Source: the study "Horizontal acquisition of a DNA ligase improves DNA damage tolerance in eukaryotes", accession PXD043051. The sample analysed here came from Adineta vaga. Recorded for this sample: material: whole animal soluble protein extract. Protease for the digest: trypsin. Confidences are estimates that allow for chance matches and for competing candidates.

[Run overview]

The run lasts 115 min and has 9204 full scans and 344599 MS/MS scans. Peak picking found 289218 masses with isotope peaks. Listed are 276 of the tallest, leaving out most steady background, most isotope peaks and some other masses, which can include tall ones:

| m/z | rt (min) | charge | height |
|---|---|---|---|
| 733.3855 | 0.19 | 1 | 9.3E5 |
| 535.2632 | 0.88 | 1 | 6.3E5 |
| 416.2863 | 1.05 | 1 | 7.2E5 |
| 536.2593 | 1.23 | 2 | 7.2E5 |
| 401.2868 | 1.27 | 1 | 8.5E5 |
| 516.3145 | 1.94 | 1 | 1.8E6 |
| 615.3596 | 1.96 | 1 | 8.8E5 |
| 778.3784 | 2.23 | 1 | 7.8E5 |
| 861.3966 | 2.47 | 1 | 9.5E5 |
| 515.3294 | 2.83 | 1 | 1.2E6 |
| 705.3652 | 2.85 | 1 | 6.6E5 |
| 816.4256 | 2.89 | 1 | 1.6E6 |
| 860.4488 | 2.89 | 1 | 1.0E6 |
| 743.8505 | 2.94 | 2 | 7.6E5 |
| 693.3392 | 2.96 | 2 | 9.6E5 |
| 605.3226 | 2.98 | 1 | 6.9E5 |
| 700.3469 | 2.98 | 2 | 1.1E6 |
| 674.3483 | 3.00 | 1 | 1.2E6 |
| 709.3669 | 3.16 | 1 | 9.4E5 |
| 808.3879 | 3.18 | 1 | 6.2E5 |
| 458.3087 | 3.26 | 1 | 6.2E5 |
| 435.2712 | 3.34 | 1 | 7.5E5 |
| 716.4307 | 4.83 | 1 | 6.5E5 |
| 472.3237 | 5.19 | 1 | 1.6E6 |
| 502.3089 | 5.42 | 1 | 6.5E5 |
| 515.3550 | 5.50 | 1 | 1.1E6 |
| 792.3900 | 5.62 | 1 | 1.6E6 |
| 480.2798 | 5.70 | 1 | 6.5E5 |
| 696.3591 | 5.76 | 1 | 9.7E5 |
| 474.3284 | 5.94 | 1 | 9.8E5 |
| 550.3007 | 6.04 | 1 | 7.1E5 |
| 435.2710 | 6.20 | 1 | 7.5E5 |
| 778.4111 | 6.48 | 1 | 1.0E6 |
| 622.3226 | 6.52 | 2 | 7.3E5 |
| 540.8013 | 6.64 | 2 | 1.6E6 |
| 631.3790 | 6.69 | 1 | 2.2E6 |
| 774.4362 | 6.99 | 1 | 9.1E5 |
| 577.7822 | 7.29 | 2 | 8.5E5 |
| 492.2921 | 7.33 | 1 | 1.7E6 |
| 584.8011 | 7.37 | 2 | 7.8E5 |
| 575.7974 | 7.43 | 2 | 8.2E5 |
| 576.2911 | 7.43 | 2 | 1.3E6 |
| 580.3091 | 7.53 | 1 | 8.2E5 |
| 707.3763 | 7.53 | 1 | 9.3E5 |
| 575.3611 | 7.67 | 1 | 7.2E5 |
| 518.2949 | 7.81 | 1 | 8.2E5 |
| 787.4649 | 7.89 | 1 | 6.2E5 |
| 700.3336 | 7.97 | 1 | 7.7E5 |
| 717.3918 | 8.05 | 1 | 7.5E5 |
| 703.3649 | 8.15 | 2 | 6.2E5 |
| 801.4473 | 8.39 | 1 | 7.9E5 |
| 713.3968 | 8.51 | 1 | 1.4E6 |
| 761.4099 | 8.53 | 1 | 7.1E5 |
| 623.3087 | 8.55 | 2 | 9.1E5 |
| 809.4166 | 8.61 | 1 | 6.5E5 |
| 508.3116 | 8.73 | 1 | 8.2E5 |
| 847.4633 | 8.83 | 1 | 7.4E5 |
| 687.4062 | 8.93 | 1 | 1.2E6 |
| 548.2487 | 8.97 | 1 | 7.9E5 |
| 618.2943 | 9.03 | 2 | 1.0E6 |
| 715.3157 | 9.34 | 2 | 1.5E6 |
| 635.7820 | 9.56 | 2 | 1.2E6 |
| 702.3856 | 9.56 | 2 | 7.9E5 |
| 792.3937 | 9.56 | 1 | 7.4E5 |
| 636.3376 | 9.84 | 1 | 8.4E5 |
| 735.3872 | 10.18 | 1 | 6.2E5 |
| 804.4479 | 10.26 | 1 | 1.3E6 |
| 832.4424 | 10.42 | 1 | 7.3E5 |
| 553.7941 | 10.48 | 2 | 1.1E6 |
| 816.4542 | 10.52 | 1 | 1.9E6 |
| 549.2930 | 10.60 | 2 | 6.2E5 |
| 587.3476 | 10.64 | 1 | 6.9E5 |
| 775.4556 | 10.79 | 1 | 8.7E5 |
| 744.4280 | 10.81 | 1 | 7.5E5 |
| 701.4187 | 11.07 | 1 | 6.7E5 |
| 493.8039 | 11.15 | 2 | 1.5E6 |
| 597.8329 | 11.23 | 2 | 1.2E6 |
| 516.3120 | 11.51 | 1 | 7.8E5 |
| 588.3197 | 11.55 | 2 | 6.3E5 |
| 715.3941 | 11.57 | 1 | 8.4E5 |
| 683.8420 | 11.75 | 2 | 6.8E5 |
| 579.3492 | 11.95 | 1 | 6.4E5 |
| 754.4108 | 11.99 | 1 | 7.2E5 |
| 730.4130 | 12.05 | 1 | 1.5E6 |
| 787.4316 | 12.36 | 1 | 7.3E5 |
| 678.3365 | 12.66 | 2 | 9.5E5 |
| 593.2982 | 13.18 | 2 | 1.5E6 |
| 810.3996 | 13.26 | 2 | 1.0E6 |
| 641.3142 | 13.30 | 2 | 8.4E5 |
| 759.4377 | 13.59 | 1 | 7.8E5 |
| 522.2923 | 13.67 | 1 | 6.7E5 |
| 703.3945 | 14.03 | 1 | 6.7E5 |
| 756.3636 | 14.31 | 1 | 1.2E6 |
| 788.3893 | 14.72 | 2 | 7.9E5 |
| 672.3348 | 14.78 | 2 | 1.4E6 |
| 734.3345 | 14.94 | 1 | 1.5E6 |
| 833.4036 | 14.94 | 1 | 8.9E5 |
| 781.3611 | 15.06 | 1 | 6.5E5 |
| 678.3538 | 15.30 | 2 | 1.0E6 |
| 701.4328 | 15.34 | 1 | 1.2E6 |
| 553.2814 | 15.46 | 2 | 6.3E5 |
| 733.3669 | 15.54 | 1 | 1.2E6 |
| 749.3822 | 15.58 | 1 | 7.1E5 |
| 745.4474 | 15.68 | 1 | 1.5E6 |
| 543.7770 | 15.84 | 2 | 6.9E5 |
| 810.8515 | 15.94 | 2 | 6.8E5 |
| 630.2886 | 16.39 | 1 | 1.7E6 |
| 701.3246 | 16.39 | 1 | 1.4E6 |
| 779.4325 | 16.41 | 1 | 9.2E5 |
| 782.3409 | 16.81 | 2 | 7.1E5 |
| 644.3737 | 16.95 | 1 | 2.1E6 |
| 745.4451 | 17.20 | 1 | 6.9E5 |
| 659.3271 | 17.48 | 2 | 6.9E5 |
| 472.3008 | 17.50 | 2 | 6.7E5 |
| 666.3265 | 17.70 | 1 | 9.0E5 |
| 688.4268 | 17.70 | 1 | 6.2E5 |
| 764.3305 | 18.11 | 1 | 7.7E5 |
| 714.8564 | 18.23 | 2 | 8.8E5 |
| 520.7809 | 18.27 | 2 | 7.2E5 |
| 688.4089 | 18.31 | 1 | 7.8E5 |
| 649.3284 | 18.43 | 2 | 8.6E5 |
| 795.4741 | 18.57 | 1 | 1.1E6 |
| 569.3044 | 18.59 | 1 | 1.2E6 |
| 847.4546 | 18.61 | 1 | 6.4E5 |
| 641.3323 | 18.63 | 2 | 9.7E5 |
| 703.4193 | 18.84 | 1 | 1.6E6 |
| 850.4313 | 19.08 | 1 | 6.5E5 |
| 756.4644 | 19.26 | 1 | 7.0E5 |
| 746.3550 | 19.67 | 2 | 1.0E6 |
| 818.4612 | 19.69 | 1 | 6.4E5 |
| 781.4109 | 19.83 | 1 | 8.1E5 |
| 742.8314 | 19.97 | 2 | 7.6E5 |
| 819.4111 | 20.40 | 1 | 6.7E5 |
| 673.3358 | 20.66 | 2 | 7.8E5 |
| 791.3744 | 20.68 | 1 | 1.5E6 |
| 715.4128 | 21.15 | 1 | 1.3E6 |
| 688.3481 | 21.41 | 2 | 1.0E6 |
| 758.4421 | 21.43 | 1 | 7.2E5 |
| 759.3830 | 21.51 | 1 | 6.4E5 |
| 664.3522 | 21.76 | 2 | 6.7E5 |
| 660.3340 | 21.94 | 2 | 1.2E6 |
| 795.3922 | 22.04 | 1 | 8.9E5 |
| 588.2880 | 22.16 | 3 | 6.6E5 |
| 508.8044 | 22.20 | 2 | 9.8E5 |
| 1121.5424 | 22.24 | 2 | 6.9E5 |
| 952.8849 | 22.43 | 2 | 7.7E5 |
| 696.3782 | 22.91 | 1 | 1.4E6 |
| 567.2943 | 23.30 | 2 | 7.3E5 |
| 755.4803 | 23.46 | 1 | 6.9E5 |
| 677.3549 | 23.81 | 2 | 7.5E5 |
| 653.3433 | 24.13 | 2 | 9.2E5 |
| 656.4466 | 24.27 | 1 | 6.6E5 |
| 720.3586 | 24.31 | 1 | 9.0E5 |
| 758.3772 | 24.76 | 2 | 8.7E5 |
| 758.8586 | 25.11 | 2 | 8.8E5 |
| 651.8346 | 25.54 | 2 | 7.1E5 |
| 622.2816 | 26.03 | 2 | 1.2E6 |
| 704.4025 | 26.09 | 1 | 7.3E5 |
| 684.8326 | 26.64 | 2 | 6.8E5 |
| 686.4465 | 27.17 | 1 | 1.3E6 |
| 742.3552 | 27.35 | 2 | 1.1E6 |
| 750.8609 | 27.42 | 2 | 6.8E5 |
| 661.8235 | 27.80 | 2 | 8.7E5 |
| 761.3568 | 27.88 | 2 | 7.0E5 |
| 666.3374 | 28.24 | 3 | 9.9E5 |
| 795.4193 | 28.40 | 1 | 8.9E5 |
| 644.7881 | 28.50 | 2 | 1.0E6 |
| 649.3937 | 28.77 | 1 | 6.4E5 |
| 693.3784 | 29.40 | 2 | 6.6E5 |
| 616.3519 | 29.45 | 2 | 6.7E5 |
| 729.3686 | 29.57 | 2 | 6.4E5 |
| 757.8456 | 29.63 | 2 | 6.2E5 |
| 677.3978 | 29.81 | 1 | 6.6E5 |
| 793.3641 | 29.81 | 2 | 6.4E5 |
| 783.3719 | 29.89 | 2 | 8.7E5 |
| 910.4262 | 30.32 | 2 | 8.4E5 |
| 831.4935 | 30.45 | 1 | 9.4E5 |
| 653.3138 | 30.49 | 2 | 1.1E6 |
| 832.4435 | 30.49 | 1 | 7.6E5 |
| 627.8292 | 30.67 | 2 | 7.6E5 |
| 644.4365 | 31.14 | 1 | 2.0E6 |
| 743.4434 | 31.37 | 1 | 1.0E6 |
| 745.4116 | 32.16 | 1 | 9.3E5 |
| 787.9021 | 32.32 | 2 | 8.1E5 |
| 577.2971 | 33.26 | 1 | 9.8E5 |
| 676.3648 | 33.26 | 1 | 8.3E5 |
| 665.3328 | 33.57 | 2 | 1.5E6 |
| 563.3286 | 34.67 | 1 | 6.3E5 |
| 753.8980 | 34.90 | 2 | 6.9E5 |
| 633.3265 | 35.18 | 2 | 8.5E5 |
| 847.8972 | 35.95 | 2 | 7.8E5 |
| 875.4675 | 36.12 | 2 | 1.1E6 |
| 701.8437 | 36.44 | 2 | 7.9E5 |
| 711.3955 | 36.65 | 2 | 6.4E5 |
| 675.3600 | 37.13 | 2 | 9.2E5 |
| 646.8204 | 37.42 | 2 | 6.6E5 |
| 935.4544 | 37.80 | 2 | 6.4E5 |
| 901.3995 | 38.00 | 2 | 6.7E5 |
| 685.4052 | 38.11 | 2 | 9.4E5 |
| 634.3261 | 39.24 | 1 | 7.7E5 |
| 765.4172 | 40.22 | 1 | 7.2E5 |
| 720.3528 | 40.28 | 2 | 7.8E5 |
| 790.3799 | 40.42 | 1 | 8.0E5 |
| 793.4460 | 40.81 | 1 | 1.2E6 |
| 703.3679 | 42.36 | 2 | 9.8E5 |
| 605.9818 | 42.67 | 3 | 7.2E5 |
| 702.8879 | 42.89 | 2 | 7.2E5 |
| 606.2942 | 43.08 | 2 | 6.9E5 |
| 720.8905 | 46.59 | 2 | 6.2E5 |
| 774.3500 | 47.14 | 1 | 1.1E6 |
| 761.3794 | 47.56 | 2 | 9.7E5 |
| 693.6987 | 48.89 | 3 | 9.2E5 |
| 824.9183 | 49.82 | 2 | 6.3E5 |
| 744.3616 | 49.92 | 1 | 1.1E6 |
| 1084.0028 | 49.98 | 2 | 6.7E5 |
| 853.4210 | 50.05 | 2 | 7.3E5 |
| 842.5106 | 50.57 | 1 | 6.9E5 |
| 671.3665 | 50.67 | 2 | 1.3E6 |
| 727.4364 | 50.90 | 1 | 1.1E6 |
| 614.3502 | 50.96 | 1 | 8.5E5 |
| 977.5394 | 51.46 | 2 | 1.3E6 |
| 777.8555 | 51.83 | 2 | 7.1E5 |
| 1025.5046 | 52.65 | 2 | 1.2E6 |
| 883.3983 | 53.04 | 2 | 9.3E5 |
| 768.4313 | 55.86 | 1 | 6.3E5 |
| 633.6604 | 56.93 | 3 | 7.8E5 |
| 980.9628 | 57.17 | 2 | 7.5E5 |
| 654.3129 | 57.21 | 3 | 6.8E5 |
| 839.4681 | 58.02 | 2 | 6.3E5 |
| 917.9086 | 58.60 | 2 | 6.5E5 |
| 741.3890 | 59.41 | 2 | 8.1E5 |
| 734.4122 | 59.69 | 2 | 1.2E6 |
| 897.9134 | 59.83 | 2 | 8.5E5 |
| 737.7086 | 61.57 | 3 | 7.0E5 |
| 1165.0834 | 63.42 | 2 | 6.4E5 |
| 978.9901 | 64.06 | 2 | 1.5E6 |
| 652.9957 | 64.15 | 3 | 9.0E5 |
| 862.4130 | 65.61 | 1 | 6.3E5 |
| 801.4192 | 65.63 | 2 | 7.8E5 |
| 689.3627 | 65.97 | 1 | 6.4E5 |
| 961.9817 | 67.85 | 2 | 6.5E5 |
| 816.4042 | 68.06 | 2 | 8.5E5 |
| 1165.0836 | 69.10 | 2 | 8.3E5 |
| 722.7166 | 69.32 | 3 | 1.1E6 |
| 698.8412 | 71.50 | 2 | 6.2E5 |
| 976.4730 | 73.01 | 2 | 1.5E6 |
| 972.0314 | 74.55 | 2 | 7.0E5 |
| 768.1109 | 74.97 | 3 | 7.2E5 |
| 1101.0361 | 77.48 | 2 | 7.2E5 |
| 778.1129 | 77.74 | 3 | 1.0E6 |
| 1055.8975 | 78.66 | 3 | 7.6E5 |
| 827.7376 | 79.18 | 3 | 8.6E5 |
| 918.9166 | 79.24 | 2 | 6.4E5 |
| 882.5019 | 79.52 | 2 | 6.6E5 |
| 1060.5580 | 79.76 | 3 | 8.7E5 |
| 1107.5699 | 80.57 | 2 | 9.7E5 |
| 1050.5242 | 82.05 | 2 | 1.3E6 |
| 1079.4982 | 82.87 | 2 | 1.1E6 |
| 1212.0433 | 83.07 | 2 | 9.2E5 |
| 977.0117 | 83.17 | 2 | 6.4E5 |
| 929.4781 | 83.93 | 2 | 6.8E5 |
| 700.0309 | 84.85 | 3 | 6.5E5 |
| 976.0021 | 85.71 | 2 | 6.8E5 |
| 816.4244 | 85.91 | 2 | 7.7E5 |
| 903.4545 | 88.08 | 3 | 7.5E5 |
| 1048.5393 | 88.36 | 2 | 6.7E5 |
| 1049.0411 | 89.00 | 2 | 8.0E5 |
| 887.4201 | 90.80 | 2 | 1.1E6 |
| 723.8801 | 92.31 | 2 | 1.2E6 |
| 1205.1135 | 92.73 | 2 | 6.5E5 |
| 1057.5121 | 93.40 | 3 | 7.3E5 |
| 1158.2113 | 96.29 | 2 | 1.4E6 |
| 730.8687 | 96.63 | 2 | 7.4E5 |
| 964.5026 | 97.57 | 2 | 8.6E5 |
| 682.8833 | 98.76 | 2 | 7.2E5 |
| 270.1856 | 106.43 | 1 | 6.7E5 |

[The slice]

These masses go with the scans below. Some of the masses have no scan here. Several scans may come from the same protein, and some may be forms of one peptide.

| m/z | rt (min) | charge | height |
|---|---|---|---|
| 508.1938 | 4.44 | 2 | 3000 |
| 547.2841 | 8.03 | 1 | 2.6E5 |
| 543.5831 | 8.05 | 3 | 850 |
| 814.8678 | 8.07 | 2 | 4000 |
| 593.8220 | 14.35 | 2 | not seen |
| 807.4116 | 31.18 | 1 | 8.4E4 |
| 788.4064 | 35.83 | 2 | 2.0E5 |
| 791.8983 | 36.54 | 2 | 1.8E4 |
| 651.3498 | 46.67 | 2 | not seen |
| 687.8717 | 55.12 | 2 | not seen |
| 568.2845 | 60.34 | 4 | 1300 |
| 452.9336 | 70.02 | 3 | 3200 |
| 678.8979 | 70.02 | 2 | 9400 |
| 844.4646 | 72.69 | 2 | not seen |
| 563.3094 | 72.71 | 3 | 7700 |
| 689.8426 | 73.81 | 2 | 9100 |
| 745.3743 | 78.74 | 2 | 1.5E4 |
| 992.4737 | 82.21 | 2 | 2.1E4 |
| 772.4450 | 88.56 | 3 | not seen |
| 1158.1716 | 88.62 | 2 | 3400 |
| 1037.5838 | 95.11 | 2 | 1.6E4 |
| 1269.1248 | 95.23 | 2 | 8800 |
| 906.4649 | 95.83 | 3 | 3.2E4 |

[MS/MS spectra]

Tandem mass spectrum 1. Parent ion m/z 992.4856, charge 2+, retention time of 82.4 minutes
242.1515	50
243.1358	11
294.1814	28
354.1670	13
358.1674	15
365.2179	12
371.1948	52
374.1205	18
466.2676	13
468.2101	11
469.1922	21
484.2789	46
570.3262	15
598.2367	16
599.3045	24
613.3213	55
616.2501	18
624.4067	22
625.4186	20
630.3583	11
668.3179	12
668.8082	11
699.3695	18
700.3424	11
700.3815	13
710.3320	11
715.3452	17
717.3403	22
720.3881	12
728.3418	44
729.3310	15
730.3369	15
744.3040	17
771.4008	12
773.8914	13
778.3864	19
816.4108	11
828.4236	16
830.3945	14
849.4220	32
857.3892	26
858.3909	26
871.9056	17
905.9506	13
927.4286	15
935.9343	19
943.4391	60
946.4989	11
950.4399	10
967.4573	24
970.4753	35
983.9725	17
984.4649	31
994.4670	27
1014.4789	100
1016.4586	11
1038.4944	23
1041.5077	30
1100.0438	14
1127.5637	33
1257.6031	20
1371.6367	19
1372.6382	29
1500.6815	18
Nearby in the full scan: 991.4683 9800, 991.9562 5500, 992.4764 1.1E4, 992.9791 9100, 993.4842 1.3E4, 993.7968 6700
Interpretation: none found

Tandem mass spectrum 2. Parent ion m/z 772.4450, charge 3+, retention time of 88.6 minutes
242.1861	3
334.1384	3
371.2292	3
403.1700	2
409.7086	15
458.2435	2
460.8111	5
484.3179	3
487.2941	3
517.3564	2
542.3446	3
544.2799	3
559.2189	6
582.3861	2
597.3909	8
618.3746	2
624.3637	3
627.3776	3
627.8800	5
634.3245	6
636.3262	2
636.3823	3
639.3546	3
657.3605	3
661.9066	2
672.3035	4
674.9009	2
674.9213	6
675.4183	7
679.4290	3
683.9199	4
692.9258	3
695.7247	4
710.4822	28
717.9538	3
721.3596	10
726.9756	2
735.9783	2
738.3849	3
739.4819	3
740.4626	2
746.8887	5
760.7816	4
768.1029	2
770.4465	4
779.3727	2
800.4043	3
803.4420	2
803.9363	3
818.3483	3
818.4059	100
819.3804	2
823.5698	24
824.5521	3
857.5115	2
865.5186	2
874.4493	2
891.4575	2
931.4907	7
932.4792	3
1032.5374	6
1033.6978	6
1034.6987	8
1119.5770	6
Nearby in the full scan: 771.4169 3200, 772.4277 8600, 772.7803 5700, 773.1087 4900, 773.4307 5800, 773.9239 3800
Interpretation: IKELIILPIYSVLPSDM(ox)QVK (confidence 98%)
Marked peaks: 1032.5374 y9; 1119.5770 y10; 746.8887 y13++; 803.4420 y14++; 242.1861 b2; 371.2292 b3; 484.3179 b4; 597.3909 b5; 710.4822 b6; 823.5698 b7; 460.8111 b8++; 1033.6978 b9; 517.3564 b9++; 738.3849 y13-NH3++; 739.4819 b13-H2O++; 487.2941 internal LPIY; 803.9363 y14++ isotope; 1034.6987 b9 isotope

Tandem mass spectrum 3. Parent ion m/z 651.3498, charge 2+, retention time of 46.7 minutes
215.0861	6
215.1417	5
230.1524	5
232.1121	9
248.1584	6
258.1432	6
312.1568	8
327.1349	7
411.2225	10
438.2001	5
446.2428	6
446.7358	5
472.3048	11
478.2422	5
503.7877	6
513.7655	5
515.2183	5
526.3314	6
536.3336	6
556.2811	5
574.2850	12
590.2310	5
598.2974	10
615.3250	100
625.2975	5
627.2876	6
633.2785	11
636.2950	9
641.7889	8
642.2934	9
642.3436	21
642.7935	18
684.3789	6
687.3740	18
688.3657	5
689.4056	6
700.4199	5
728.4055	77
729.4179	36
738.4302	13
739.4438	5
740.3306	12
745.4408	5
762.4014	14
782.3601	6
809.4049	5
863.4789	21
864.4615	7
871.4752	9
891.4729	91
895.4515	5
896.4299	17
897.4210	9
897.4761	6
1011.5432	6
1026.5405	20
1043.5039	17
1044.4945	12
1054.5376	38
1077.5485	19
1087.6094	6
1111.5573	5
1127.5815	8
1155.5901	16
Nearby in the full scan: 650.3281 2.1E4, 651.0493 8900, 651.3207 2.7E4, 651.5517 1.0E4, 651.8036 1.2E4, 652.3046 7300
Interpretation: RFPVDIYYTK (confidence 99%)
Marked peaks: 248.1584 y2; 411.2225 y3; 574.2850 y4; 687.3740 y5; 615.3250 b5; 728.4055 b6; 891.4729 b7; 446.2428 b7++; 1054.5376 b8; 1155.5901 b9; 230.1524 y2-H2O; 556.2811 y4-H2O; 1127.5815 y9-H2O; 598.2974 b5-NH3; 863.4789 a7; 1026.5405 a8; 642.3436 precursor-H2O++; 312.1568 internal PVD; 327.1349 internal YY

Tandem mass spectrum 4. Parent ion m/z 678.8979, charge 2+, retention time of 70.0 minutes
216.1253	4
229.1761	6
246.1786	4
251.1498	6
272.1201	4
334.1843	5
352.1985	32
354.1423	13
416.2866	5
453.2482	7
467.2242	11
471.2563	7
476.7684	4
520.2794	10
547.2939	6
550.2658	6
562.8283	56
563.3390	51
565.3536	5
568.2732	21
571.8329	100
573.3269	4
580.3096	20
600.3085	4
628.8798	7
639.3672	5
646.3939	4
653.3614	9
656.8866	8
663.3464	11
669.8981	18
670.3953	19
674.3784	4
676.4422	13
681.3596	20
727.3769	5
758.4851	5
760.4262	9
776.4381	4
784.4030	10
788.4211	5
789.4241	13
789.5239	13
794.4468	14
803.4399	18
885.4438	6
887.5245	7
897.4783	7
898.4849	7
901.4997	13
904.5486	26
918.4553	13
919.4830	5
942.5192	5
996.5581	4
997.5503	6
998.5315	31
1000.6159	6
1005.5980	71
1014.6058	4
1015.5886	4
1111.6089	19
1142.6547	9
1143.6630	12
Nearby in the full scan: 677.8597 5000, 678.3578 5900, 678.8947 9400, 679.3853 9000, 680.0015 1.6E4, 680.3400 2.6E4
Interpretation: TLHTDILFGLVK (confidence 90%); or TLHTDLLFGIVK (confidence 10%)
Mass alone cannot separate the I and L versions.
Marked peaks, taking the likeliest candidate: 246.1786 y2; 416.2866 y4; 676.4422 y6; 789.5239 y7; 904.5486 y8; 1005.5980 y9; 1142.6547 y10; 571.8329 y10++; 352.1985 b3; 453.2482 b4; 568.2732 b5; 681.3596 b6; 794.4468 b7; 471.2563 b8++; 998.5315 b9; 1111.6089 b10; 887.5245 y8-NH3; 562.8283 y10-H2O++; 334.1843 b3-H2O; 550.2658 b5-H2O; 663.3464 b6-H2O; 776.4381 b7-H2O; 653.3614 a6; 669.8981 precursor-H2O++; 670.3953 precursor-NH3++; 251.1498 internal LH; 354.1423 internal HTD; 467.2242 internal LHTD; 1143.6630 y10 isotope

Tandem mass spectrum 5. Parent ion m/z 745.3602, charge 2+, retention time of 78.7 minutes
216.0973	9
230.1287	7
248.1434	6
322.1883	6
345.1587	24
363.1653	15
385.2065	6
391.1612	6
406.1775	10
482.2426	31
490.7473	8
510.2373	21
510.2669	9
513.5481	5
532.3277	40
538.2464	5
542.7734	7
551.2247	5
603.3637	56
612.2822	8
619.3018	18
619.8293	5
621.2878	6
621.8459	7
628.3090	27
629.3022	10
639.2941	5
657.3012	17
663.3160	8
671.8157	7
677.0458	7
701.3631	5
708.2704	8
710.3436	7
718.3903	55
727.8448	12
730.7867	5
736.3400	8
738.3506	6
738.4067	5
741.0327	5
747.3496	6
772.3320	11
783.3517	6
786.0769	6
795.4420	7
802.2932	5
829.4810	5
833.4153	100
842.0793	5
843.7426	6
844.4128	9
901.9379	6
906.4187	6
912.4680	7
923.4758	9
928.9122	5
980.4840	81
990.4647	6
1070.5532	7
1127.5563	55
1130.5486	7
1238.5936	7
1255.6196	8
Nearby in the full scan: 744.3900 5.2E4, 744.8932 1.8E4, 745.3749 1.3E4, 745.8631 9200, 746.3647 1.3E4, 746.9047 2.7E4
Interpretation: FSQFFDDAPIFR (confidence 99%)
Marked peaks: 322.1883 y2; 532.3277 y4; 603.3637 y5; 718.3903 y6; 833.4153 y7; 980.4840 y8; 490.7473 y8++; 1127.5563 y9; 1255.6196 y10; 628.3090 y10++; 671.8157 y11++; 363.1653 b3; 510.2373 b4; 657.3012 b5; 772.3320 b6; 701.3631 y6-NH3; 1238.5936 y10-NH3; 619.3018 y10-H2O++; 663.3160 y11-NH3++; 345.1587 b3-H2O; 639.2941 b5-H2O; 482.2426 a4; 216.0973 internal SQ

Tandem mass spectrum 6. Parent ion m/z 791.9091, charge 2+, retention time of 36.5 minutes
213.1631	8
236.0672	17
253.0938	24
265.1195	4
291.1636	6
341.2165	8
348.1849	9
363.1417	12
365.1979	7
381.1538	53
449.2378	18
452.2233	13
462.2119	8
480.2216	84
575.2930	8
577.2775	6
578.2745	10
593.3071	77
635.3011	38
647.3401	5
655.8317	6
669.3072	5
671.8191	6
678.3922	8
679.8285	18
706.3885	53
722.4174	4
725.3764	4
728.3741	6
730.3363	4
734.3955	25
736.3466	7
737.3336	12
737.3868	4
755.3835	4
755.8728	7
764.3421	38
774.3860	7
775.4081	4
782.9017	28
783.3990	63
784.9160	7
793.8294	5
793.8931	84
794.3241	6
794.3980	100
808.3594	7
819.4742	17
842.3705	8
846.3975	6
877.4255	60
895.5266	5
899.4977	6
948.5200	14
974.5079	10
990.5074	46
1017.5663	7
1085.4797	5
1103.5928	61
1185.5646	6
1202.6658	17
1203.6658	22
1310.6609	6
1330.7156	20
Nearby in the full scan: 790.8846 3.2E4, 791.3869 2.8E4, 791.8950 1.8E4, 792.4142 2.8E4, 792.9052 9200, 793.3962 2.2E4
Interpretation: DHQVLIIEGETGSGK (confidence 99%)
Marked peaks: 291.1636 y3; 348.1849 y4; 449.2378 y5; 578.2745 y6; 635.3011 y7; 764.3421 y8; 877.4255 y9; 990.5074 y10; 1103.5928 y11; 1202.6658 y12; 1330.7156 y13; 734.3955 y14++; 253.0938 b2; 381.1538 b3; 480.2216 b4; 593.3071 b5; 706.3885 b6; 819.4742 b7; 948.5200 b8; 725.3764 y14-H2O++; 363.1417 b3-H2O; 462.2119 b4-H2O; 575.2930 b5-H2O; 452.2233 a4; 678.3922 a6; 782.9017 precursor-H2O++; 783.3990 precursor-NH3++; 341.2165 internal QVL; 1203.6658 y12 isotope

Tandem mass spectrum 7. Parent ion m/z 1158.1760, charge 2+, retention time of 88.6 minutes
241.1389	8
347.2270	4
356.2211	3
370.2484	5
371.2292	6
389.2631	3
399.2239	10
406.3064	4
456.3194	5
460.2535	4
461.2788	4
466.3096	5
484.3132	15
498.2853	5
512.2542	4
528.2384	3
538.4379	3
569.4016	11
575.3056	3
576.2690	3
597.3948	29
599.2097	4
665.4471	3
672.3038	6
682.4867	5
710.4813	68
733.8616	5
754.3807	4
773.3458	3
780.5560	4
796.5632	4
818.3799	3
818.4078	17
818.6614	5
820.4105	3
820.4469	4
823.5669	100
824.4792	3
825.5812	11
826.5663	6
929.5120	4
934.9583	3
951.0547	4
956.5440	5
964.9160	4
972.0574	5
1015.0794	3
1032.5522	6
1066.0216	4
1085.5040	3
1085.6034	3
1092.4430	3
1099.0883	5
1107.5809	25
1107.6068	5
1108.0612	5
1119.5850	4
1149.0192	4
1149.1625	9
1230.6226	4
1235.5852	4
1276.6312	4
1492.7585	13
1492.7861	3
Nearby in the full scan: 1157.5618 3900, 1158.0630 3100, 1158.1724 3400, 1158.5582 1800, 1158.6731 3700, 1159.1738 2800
Same neutral mass as scan 2, in a different charge state and at about the same time. Shared peaks include that scan's b3, b4, b5, b6, b7, y9 and y10.
Interpretation: IKELIILPIYSVLPSDM(ox)QVK (confidence 90%)
Marked peaks: 1032.5522 y9; 1119.5850 y10; 1492.7585 y13; 371.2292 b3; 484.3132 b4; 597.3948 b5; 710.4813 b6; 823.5669 b7; 466.3096 b4-H2O; 456.3194 a4; 569.4016 a5; 682.4867 a6; 1149.1625 precursor-H2O++; 356.2211 internal ELI

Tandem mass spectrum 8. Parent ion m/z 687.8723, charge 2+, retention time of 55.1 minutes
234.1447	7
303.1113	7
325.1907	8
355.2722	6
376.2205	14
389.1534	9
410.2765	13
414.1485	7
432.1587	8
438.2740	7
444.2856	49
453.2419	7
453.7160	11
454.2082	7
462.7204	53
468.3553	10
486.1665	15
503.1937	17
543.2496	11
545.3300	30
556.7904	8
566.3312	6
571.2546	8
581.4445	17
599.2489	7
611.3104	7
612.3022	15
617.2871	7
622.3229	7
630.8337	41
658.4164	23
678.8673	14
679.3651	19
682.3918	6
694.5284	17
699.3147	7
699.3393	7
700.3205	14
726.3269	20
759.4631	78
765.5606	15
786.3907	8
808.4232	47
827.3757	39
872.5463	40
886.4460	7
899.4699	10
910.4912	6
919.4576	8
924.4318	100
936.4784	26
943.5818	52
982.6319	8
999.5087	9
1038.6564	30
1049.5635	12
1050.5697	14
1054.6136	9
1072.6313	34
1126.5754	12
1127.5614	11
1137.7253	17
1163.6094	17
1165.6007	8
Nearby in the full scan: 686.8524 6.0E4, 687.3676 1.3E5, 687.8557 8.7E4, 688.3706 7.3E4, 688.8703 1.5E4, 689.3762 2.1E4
Interpretation: NGMEALTITPISK (confidence 99%)
Marked peaks: 234.1447 y2; 444.2856 y4; 545.3300 y5; 658.4164 y6; 759.4631 y7; 872.5463 y8; 943.5818 y9; 1072.6313 y10; 303.1113 b3; 432.1587 b4; 503.1937 b5; 1054.6136 y10-H2O; 622.3229 y12-NH3++; 414.1485 b4-H2O; 486.1665 b5-NH3; 599.2489 b6-NH3; 699.3147 b7-H2O; 678.8673 precursor-H2O++; 679.3651 precursor-NH3++
Another precursor seems to contribute: KLLILLATDGVPTDNQGHR (3+, m/z 687.72): 355.2722 b3; 468.3553 b4; 581.4445 b5; 694.5284 b6; 726.3269 y6; 765.5606 b7; 827.3757 y7; 924.4318 y8; 1038.6564 b10; 1137.7253 b11

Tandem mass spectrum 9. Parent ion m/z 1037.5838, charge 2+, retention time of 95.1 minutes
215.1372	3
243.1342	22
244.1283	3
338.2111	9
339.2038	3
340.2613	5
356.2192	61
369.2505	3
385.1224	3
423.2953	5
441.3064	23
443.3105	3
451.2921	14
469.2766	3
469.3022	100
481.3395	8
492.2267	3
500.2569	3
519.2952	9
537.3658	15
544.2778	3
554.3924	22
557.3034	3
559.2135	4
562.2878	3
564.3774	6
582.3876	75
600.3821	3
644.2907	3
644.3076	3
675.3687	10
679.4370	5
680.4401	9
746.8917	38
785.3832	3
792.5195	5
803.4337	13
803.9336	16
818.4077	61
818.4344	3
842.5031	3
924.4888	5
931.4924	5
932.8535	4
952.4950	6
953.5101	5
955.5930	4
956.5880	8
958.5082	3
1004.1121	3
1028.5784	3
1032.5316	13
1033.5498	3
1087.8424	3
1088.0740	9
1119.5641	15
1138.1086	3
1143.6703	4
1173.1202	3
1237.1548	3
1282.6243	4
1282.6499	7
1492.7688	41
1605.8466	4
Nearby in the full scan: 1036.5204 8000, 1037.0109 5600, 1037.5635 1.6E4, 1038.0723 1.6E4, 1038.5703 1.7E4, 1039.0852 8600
Relative to scan 2, the neutral mass is about 241.16 Da lighter. Shared peaks include that scan's y9, y10, y13++ and y14++. Shifted by that mass: that scan's b9 to 792.5195 (b7 here).
Interpretation: ELIILPIYSVLPSDM(ox)QVK (confidence 90%)
Marked peaks: 1032.5316 y9; 1119.5641 y10; 1282.6243 y11; 1492.7688 y13; 746.8917 y13++; 1605.8466 y14; 803.4337 y14++; 243.1342 b2; 356.2192 b3; 469.3022 b4; 582.3876 b5; 679.4370 b6; 792.5195 b7; 955.5930 b8; 338.2111 b3-H2O; 451.2921 b4-H2O; 564.3774 b5-H2O; 215.1372 a2; 441.3064 a4; 554.3924 a5; 1028.5784 precursor-H2O++; 340.2613 internal LII; 803.9336 y14++ isotope

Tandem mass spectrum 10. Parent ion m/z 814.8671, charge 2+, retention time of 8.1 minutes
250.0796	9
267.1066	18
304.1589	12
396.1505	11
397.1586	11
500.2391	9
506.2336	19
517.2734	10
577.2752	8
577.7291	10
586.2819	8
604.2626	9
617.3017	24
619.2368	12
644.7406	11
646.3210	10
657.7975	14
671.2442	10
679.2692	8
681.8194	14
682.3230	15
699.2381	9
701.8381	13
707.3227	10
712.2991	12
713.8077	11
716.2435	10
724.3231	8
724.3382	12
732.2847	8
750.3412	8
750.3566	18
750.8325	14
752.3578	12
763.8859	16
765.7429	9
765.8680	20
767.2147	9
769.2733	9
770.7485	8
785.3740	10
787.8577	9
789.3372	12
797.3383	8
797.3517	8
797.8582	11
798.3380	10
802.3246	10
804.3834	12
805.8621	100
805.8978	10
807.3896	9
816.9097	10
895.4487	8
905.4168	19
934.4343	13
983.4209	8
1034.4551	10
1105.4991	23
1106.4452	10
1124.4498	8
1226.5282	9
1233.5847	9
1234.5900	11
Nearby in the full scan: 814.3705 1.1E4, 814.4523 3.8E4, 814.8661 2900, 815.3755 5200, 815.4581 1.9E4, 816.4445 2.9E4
Interpretation: EHEKAEQMENVER (confidence 99%)
Marked peaks: 304.1589 y2; 517.2734 y4; 646.3210 y5; 905.4168 y7; 1034.4551 y8; 1105.4991 y9; 1233.5847 y10; 617.3017 y10++; 681.8194 y11++; 750.3566 y12++; 267.1066 b2; 396.1505 b3; 724.3231 b6; 983.4209 b8; 1226.5282 b10; 500.2391 y4-NH3; 506.2336 b4-H2O; 577.2752 b5-H2O; 805.8621 precursor-H2O++; 682.3230 y11++ isotope; 1234.5900 y10 isotope

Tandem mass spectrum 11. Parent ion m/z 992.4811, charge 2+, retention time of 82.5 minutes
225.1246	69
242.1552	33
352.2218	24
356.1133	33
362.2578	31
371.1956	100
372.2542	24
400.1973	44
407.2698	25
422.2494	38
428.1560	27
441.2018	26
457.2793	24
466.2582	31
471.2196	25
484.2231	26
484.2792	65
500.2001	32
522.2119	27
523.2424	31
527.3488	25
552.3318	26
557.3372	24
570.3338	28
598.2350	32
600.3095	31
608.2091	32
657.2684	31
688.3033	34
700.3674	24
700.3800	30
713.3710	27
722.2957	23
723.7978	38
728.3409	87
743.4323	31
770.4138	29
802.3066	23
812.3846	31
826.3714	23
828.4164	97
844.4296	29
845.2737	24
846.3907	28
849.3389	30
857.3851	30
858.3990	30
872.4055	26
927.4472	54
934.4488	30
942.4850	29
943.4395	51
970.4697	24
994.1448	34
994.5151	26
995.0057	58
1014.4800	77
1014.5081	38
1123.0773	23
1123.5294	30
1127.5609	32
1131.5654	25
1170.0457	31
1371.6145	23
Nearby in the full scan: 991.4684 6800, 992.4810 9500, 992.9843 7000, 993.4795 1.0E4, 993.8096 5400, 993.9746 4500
Interpretation: not identified

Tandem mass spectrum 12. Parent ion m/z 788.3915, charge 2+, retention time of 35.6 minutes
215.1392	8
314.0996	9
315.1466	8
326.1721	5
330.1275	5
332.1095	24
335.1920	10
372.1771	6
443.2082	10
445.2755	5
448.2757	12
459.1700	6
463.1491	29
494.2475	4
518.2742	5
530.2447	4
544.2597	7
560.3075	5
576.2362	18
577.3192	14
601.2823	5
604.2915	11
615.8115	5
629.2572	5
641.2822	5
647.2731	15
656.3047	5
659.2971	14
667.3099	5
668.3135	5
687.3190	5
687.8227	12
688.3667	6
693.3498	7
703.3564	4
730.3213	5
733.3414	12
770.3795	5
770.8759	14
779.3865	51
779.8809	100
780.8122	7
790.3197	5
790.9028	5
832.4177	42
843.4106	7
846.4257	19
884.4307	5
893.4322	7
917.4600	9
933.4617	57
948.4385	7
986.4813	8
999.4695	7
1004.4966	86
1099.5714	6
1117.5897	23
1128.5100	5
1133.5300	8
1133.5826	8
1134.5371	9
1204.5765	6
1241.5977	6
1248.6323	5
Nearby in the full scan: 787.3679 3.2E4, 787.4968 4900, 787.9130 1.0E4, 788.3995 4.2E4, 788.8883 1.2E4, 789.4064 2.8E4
Interpretation: QWQGLRDDELSTK (confidence 99%)
Marked peaks: 335.1920 y3; 448.2757 y4; 577.3192 y5; 1133.5826 y10; 315.1466 b2; 443.2082 b3; 884.4307 b7; 999.4695 b8; 1128.5100 b9; 1241.5977 b10; 656.3047 b11-NH3++; 779.3865 precursor-H2O++; 779.8809 precursor-NH3++

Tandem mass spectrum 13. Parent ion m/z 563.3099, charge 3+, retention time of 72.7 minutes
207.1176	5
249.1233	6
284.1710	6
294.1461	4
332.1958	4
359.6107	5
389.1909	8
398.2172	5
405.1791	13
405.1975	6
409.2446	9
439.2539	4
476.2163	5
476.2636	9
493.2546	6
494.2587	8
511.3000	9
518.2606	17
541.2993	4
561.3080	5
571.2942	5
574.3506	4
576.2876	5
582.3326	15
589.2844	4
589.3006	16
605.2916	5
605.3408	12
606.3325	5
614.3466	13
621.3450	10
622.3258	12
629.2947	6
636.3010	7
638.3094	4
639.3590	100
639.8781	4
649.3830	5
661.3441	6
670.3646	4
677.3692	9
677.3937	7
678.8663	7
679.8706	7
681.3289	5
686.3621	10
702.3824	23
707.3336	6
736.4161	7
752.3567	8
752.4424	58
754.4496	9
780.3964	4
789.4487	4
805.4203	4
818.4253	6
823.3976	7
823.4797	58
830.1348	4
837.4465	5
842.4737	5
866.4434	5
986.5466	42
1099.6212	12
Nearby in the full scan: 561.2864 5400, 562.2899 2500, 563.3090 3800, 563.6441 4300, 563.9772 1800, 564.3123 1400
Interpretation: LAFEQLYALGALNHK (confidence 99%)
Marked peaks: 284.1710 y2; 398.2172 y3; 511.3000 y4; 582.3326 y5; 639.3590 y6; 752.4424 y7; 823.4797 y8; 986.5466 y9; 1099.6212 y10; 614.3466 y11++; 678.8663 y12++; 332.1958 b3; 589.3006 b5; 702.3824 b6; 622.3258 y6-NH3; 670.3646 y12-NH3++; 571.2942 b5-H2O; 561.3080 a5; 405.1791 internal FEQ; 476.2163 internal AFEQ; 518.2606 internal FEQL

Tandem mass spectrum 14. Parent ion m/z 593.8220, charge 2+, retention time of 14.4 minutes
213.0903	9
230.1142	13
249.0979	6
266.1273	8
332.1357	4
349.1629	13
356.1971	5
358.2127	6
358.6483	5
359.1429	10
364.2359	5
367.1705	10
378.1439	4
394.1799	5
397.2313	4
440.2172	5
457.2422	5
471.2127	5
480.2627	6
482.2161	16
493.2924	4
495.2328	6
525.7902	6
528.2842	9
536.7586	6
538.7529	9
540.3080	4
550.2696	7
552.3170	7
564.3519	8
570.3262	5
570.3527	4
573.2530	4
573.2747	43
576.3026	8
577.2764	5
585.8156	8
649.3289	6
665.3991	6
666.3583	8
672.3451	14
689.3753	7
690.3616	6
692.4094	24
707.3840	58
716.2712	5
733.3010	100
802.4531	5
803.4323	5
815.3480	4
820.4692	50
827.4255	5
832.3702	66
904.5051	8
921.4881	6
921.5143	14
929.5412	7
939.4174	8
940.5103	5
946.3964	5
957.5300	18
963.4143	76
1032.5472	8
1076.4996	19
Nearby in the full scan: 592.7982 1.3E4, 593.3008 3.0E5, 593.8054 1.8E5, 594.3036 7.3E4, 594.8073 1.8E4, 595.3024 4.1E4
Interpretation: HQQTVLIHPN (confidence 99%)
Marked peaks: 230.1142 y2; 367.1705 y3; 480.2627 y4; 692.4094 y6; 397.2313 y7++; 921.5143 y8; 266.1273 b2; 394.1799 b3; 495.2328 b4; 707.3840 b6; 820.4692 b7; 957.5300 b8; 213.0903 y2-NH3; 349.1629 y3-H2O; 1032.5472 y9-NH3; 249.0979 b2-NH3; 577.2764 b5-NH3; 689.3753 b6-H2O; 690.3616 b6-NH3; 802.4531 b7-H2O; 803.4323 b7-NH3; 940.5103 b8-NH3; 364.2359 internal LIH; 457.2422 internal QQTV

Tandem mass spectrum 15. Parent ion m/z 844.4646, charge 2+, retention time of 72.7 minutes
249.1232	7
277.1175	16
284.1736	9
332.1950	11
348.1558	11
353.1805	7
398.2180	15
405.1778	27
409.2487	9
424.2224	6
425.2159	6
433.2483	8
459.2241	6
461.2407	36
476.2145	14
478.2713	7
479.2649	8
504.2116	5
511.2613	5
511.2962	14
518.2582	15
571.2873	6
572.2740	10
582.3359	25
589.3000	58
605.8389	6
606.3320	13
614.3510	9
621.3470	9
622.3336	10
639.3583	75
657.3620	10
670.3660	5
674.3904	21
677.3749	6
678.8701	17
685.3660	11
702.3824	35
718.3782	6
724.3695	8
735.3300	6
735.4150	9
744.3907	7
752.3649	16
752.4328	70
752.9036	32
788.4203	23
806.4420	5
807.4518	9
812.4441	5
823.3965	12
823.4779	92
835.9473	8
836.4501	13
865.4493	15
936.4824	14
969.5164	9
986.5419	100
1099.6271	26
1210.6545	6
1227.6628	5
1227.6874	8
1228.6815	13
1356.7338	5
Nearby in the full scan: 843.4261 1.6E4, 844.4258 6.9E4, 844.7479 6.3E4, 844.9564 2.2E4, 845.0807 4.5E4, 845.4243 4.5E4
The same neutral mass as scan 13, in a different charge state and at about the same time. Recurring here: scan 13's y5, y6, y7, y8, y9, y10, y11++ and y12++.
Interpretation: LAFEQLYALGALNHK (confidence 99%)
Marked peaks: 284.1736 y2; 398.2180 y3; 511.2962 y4; 582.3359 y5; 639.3583 y6; 752.4328 y7; 823.4779 y8; 986.5419 y9; 1099.6271 y10; 1227.6874 y11; 614.3510 y11++; 1356.7338 y12; 678.8701 y12++; 332.1950 b3; 461.2407 b4; 589.3000 b5; 702.3824 b6; 865.4493 b7; 936.4824 b8; 622.3336 y6-NH3; 735.4150 y7-NH3; 806.4420 y8-NH3; 969.5164 y9-NH3; 1210.6545 y11-NH3; 605.8389 y11-NH3++; 571.2873 b5-H2O; 572.2740 b5-NH3; 685.3660 b6-NH3; 433.2483 a4; 674.3904 a6; 835.9473 precursor-NH3++; 249.1232 internal FE-CO; 277.1175 internal FE; 348.1558 internal AFE; 405.1778 internal FEQ; 476.2145 internal AFEQ; 518.2582 internal FEQL; 836.4501 precursor-NH3++ isotope

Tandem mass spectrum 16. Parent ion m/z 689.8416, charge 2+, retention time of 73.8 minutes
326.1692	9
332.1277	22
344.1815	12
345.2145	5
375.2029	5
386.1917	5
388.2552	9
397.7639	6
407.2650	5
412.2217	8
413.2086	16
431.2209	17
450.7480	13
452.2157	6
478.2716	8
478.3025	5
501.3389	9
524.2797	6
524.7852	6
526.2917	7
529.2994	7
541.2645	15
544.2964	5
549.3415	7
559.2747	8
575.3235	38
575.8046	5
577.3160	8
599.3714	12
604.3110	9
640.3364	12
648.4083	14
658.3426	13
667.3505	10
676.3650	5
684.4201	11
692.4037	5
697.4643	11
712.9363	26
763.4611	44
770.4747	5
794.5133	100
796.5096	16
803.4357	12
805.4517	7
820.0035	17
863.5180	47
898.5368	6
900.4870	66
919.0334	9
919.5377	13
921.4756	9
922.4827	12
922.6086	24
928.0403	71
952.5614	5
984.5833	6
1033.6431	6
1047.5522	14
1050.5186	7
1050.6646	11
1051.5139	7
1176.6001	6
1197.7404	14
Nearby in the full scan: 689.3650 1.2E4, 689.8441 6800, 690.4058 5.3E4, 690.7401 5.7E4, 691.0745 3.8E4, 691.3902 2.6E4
Interpretation: MAEFPLDPMLSK (confidence 99%)
Marked peaks: 478.2716 y4; 575.3235 y5; 803.4357 y7; 900.4870 y8; 450.7480 y8++; 1047.5522 y9; 524.2797 y9++; 1176.6001 y10; 332.1277 b3; 524.7852 y9++ isotope
Another precursor seems to contribute: TLESLTGAVFQKPPVIAAVK (3+, m/z 690.40): 344.1815 b3; 388.2552 y4; 501.3389 y5; 544.2964 b5; 697.4643 y7; 794.5133 y8; 922.6086 y9; 1050.6646 y10; 1197.7404 y11

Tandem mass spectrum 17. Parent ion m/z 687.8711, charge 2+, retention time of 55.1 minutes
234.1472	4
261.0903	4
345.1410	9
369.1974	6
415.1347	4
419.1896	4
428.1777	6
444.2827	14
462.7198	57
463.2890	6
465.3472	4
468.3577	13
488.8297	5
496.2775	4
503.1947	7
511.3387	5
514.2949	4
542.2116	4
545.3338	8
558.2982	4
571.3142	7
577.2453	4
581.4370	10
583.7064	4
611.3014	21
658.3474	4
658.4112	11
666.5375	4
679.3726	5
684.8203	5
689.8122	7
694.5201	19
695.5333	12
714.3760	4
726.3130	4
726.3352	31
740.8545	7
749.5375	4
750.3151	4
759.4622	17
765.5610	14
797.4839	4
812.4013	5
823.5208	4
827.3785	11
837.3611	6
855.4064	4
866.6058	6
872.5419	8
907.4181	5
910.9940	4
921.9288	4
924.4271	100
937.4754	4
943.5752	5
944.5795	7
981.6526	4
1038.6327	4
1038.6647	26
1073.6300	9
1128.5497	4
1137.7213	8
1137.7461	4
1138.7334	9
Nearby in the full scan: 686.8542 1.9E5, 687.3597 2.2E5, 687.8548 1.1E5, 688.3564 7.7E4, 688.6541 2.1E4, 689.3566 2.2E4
Same precursor as scan 8 and at about the same time. Recurring here: scan 8's b5, y2, y4, y5, y6, y7, y8 and y9.
Interpretation: NGMEALTITPISK (confidence 90%)
Marked peaks: 234.1472 y2; 444.2827 y4; 545.3338 y5; 658.4112 y6; 759.4622 y7; 872.5419 y8; 943.5752 y9; 503.1947 b5; 463.2890 y9-H2O++; 415.1347 b4-NH3; 812.4013 b8-H2O
Another precursor seems to contribute: KLLILLATDGVPTDNQGHR (3+, m/z 687.72): 369.1974 y3; 468.3577 b4; 581.4370 b5; 611.3014 y5; 694.5201 b6; 765.5610 b7; 827.3785 y7; 866.6058 b8; 924.4271 y8; 1038.6647 b10; 1137.7213 b11

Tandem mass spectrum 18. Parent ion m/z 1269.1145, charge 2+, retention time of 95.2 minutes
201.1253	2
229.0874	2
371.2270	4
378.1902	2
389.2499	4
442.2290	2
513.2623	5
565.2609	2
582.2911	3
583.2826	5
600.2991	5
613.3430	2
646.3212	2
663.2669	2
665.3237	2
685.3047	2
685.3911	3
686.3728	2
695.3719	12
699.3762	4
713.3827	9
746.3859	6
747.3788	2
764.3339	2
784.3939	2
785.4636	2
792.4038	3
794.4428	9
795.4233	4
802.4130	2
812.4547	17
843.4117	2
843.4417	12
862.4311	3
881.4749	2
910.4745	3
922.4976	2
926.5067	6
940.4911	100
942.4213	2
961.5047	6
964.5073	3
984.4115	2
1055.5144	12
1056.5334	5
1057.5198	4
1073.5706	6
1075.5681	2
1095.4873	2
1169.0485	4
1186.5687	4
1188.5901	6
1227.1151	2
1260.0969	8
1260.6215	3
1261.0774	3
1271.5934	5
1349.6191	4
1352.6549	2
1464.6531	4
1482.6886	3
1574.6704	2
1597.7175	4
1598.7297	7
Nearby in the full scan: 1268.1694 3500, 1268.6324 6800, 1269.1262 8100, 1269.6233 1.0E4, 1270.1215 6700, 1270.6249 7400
Interpretation: SLGINDLVNFDYMDPPPMETLR (confidence 99%)
Marked peaks: 389.2499 y3; 746.3859 y6; 843.4417 y7; 940.4911 y8; 1055.5144 y9; 1186.5687 y10; 1349.6191 y11; 1464.6531 y12; 1169.0485 y20++; 201.1253 b2; 371.2270 b4; 600.2991 b6; 713.3827 b7; 812.4547 b8; 926.5067 b9; 1073.5706 b10; 1188.5901 b11; 1482.6886 b13; 1597.7175 b14; 582.2911 b6-H2O; 583.2826 b6-NH3; 695.3719 b7-H2O; 794.4428 b8-H2O; 795.4233 b8-NH3; 1056.5334 b10-NH3; 685.3911 a7; 1260.0969 precursor-H2O++; 442.2290 internal NDLV; 1598.7297 b14 isotope

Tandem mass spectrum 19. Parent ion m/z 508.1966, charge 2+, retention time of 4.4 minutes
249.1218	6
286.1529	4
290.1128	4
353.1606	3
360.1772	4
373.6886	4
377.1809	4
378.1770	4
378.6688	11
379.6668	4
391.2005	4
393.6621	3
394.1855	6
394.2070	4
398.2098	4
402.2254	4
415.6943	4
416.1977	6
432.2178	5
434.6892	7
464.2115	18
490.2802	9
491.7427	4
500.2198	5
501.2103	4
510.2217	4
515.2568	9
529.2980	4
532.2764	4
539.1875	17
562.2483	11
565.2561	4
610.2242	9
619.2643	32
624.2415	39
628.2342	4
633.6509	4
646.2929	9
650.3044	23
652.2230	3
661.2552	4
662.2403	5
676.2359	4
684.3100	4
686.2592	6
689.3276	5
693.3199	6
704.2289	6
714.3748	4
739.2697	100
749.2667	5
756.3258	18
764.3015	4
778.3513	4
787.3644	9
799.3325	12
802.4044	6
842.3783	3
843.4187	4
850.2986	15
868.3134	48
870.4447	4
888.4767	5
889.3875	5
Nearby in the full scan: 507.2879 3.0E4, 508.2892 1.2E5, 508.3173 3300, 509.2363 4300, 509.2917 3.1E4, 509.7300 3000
Interpretation: FEDC(cam)SSDR (confidence 90%)
Marked peaks: 377.1809 y3; 464.2115 y4; 624.2415 y5; 739.2697 y6; 868.3134 y7; 850.2986 y7-H2O; 249.1218 a2

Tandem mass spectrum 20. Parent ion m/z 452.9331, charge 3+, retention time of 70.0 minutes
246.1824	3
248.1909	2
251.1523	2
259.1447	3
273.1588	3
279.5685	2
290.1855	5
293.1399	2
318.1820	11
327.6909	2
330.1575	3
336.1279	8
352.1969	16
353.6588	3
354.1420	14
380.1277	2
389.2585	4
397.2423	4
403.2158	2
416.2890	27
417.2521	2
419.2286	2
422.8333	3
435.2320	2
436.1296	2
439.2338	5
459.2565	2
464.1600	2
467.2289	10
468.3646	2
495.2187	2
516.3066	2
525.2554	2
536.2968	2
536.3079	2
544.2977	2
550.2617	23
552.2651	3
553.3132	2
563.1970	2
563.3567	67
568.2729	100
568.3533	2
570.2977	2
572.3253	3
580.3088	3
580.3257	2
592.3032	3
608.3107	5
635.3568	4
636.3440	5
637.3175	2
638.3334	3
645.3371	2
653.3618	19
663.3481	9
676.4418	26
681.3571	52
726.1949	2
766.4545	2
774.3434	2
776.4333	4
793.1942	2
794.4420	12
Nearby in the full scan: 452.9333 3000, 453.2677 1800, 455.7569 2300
Same neutral mass as scan 4, at another charge and at about the same time. Recurring here: that scan's b3, b5, b6, b7, y2, y4 and y6.
Interpretation: TLHTDILFGLVK (confidence 90%); or TLHTDLLFGIVK (confidence 10%)
Mass alone cannot separate the I and L versions.
Marked peaks, taking the likeliest candidate: 246.1824 y2; 416.2890 y4; 563.3567 y5; 676.4418 y6; 352.1969 b3; 568.2729 b5; 681.3571 b6; 794.4420 b7; 435.2320 b4-H2O; 550.2617 b5-H2O; 663.3481 b6-H2O; 776.4333 b7-H2O; 653.3618 a6; 251.1523 internal LH; 318.1820 internal LFG; 354.1420 internal HTD; 417.2521 internal FGLV; 467.2289 internal LHTD

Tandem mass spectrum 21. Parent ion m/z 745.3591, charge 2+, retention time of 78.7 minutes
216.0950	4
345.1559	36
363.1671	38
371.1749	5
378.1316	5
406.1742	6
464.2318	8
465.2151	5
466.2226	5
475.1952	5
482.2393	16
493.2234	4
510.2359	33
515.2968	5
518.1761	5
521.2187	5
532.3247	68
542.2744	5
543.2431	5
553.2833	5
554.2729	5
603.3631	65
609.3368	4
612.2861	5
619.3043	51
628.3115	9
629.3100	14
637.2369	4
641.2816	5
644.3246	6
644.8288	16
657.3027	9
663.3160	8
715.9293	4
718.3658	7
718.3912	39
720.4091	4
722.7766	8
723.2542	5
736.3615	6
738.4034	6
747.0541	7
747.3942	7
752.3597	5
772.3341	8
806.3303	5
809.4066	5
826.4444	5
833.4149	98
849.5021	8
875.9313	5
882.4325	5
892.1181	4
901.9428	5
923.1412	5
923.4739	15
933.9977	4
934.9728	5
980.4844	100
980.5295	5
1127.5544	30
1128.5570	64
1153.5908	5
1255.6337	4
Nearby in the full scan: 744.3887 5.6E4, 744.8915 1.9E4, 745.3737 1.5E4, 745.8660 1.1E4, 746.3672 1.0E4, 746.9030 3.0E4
The same precursor as scan 5 and at about the same time. Recurring here: scan 5's b6, y4, y5, y6, y7, y8, y9 and y10++.
Interpretation: FSQFFDDAPIFR (confidence 99%)
Marked peaks: 532.3247 y4; 603.3631 y5; 718.3912 y6; 833.4149 y7; 980.4844 y8; 1127.5544 y9; 628.3115 y10++; 363.1671 b3; 510.2359 b4; 657.3027 b5; 772.3341 b6; 515.2968 y4-NH3; 482.2393 y8-NH3++; 619.3043 y10-H2O++; 663.3160 y11-NH3++; 345.1559 b3-H2O; 629.3100 a5; 736.3615 precursor-H2O++; 378.1316 internal FDD

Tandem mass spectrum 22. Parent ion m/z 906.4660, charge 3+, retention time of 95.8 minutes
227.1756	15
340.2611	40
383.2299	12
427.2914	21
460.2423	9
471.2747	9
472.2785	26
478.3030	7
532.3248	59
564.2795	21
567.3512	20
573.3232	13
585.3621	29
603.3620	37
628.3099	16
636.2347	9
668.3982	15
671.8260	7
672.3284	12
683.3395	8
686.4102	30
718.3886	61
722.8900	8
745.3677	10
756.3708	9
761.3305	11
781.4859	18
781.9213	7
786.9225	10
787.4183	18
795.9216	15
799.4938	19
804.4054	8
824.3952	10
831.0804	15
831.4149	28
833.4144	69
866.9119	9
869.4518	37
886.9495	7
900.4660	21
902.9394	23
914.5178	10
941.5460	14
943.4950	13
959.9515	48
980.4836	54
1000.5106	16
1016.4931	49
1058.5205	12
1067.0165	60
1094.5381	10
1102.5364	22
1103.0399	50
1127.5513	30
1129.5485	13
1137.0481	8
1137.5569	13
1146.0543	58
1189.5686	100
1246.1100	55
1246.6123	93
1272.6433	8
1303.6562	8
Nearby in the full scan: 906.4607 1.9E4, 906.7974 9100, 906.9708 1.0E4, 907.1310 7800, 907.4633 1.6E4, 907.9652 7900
Compared with scan 5, this peptide measures about 1227.67 Da heavier. The peaks in common include that scan's y4, y5, y6, y7, y8, y9, y10++ and y11++.
Interpretation: LLISSATLDADKFSQFFDDAPIFR (confidence 99%)
Marked peaks: 532.3248 y4; 603.3620 y5; 718.3886 y6; 833.4144 y7; 980.4836 y8; 1127.5513 y9; 564.2795 y9++; 628.3099 y10++; 671.8260 y11++; 866.9119 y14++; 959.9515 y16++; 1016.4931 y17++; 1067.0165 y18++; 1102.5364 y19++; 1146.0543 y20++; 1189.5686 y21++; 1246.1100 y22++; 831.0804 y22+++; 227.1756 b2; 340.2611 b3; 427.2914 b4; 585.3621 b6; 686.4102 b7; 799.4938 b8; 914.5178 b9; 795.9216 b15++; 869.4518 b16++; 1000.5106 b18++; 1137.0481 y20-H2O++; 567.3512 b6-H2O; 668.3982 b7-H2O; 781.4859 b8-H2O; 722.8900 b14-H2O++; 786.9225 b15-H2O++; 900.4660 precursor-H2O+++; 672.3284 y11++ isotope; 787.4183 b15-H2O++ isotope; 831.4149 y22+++ isotope; 1103.0399 y19++ isotope; 1137.5569 y20-H2O++ isotope; 1246.6123 y22++ isotope

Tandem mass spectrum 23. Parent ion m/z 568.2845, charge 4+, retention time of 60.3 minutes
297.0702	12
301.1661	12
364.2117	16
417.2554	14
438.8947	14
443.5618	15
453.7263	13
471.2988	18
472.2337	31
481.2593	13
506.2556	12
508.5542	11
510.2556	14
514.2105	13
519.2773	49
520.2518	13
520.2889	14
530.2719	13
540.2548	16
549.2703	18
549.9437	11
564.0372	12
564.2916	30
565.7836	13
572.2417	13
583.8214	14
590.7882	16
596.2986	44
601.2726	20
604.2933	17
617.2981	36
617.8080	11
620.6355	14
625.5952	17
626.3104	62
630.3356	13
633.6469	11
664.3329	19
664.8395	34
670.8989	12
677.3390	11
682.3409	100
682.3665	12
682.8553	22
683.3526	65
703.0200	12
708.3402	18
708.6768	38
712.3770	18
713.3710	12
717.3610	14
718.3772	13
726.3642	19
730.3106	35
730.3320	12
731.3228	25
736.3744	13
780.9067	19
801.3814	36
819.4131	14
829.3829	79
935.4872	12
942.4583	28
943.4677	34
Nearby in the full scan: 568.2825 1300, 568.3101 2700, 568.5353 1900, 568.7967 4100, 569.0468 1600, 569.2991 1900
Interpretation: unknown

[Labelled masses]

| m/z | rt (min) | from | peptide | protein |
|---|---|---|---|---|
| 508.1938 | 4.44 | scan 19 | FEDC(cam)SSDR | RNA helicase (A0A813YNU1) |
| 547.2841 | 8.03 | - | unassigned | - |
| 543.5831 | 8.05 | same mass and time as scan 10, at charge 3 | EHEKAEQMENVER | RNA helicase (A0A813YNU1) |
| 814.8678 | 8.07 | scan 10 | EHEKAEQMENVER | RNA helicase (A0A813YNU1) |
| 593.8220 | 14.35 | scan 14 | HQQTVLIHPN | a variant or close relative of RNA helicase (A0A813YNU1) |
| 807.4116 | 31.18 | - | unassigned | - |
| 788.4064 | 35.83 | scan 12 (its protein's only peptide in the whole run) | QWQGLRDDELSTK | Uncharacterized protein (A0A818XER5) (rests on one peptide) |
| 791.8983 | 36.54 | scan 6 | DHQVLIIEGETGSGK | RNA helicase (A0A813YNU1) |
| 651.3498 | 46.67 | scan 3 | RFPVDIYYTK | RNA helicase (A0A813YNU1) |
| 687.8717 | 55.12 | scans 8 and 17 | NGMEALTITPISK | RNA helicase (A0A813YNU1) |
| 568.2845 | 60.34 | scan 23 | unassigned | - |
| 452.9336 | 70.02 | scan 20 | TLHTDILFGLVK | a variant or close relative of RNA helicase (A0A813YNU1) |
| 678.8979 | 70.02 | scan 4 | TLHTDILFGLVK | a variant or close relative of RNA helicase (A0A813YNU1) |
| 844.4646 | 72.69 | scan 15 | LAFEQLYALGALNHK | RNA helicase (A0A813YNU1) |
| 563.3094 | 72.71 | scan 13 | LAFEQLYALGALNHK | RNA helicase (A0A813YNU1) |
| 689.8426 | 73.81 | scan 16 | MAEFPLDPMLSK | RNA helicase (A0A813YNU1) |
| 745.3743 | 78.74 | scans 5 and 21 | FSQFFDDAPIFR | a variant or close relative of RNA helicase (A0A813YNU1) |
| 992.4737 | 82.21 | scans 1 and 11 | unassigned | - |
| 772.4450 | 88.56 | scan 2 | IKELIILPIYSVLPSDM(ox)QVK | RNA helicase (A0A813YNU1) |
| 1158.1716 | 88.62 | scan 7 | IKELIILPIYSVLPSDM(ox)QVK | RNA helicase (A0A813YNU1) |
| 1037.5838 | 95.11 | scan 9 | ELIILPIYSVLPSDM(ox)QVK | RNA helicase (A0A813YNU1) |
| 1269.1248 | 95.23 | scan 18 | SLGINDLVNFDYMDPPPMETLR | RNA helicase (A0A813YNU1) |
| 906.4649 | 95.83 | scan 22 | LLISSATLDADKFSQFFDDAPIFR | a variant or close relative of RNA helicase (A0A813YNU1) |

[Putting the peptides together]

- Scans 2, 3, 4, 5, 6, 7, 8, 9, 10, 13, 14, 15, 16, 17, 18, 19, 20, 21 and 22: 14 peptides of RNA helicase (EDS130_LOCUS9086, A0A813YNU1, Adineta ricciae) or of its close relatives.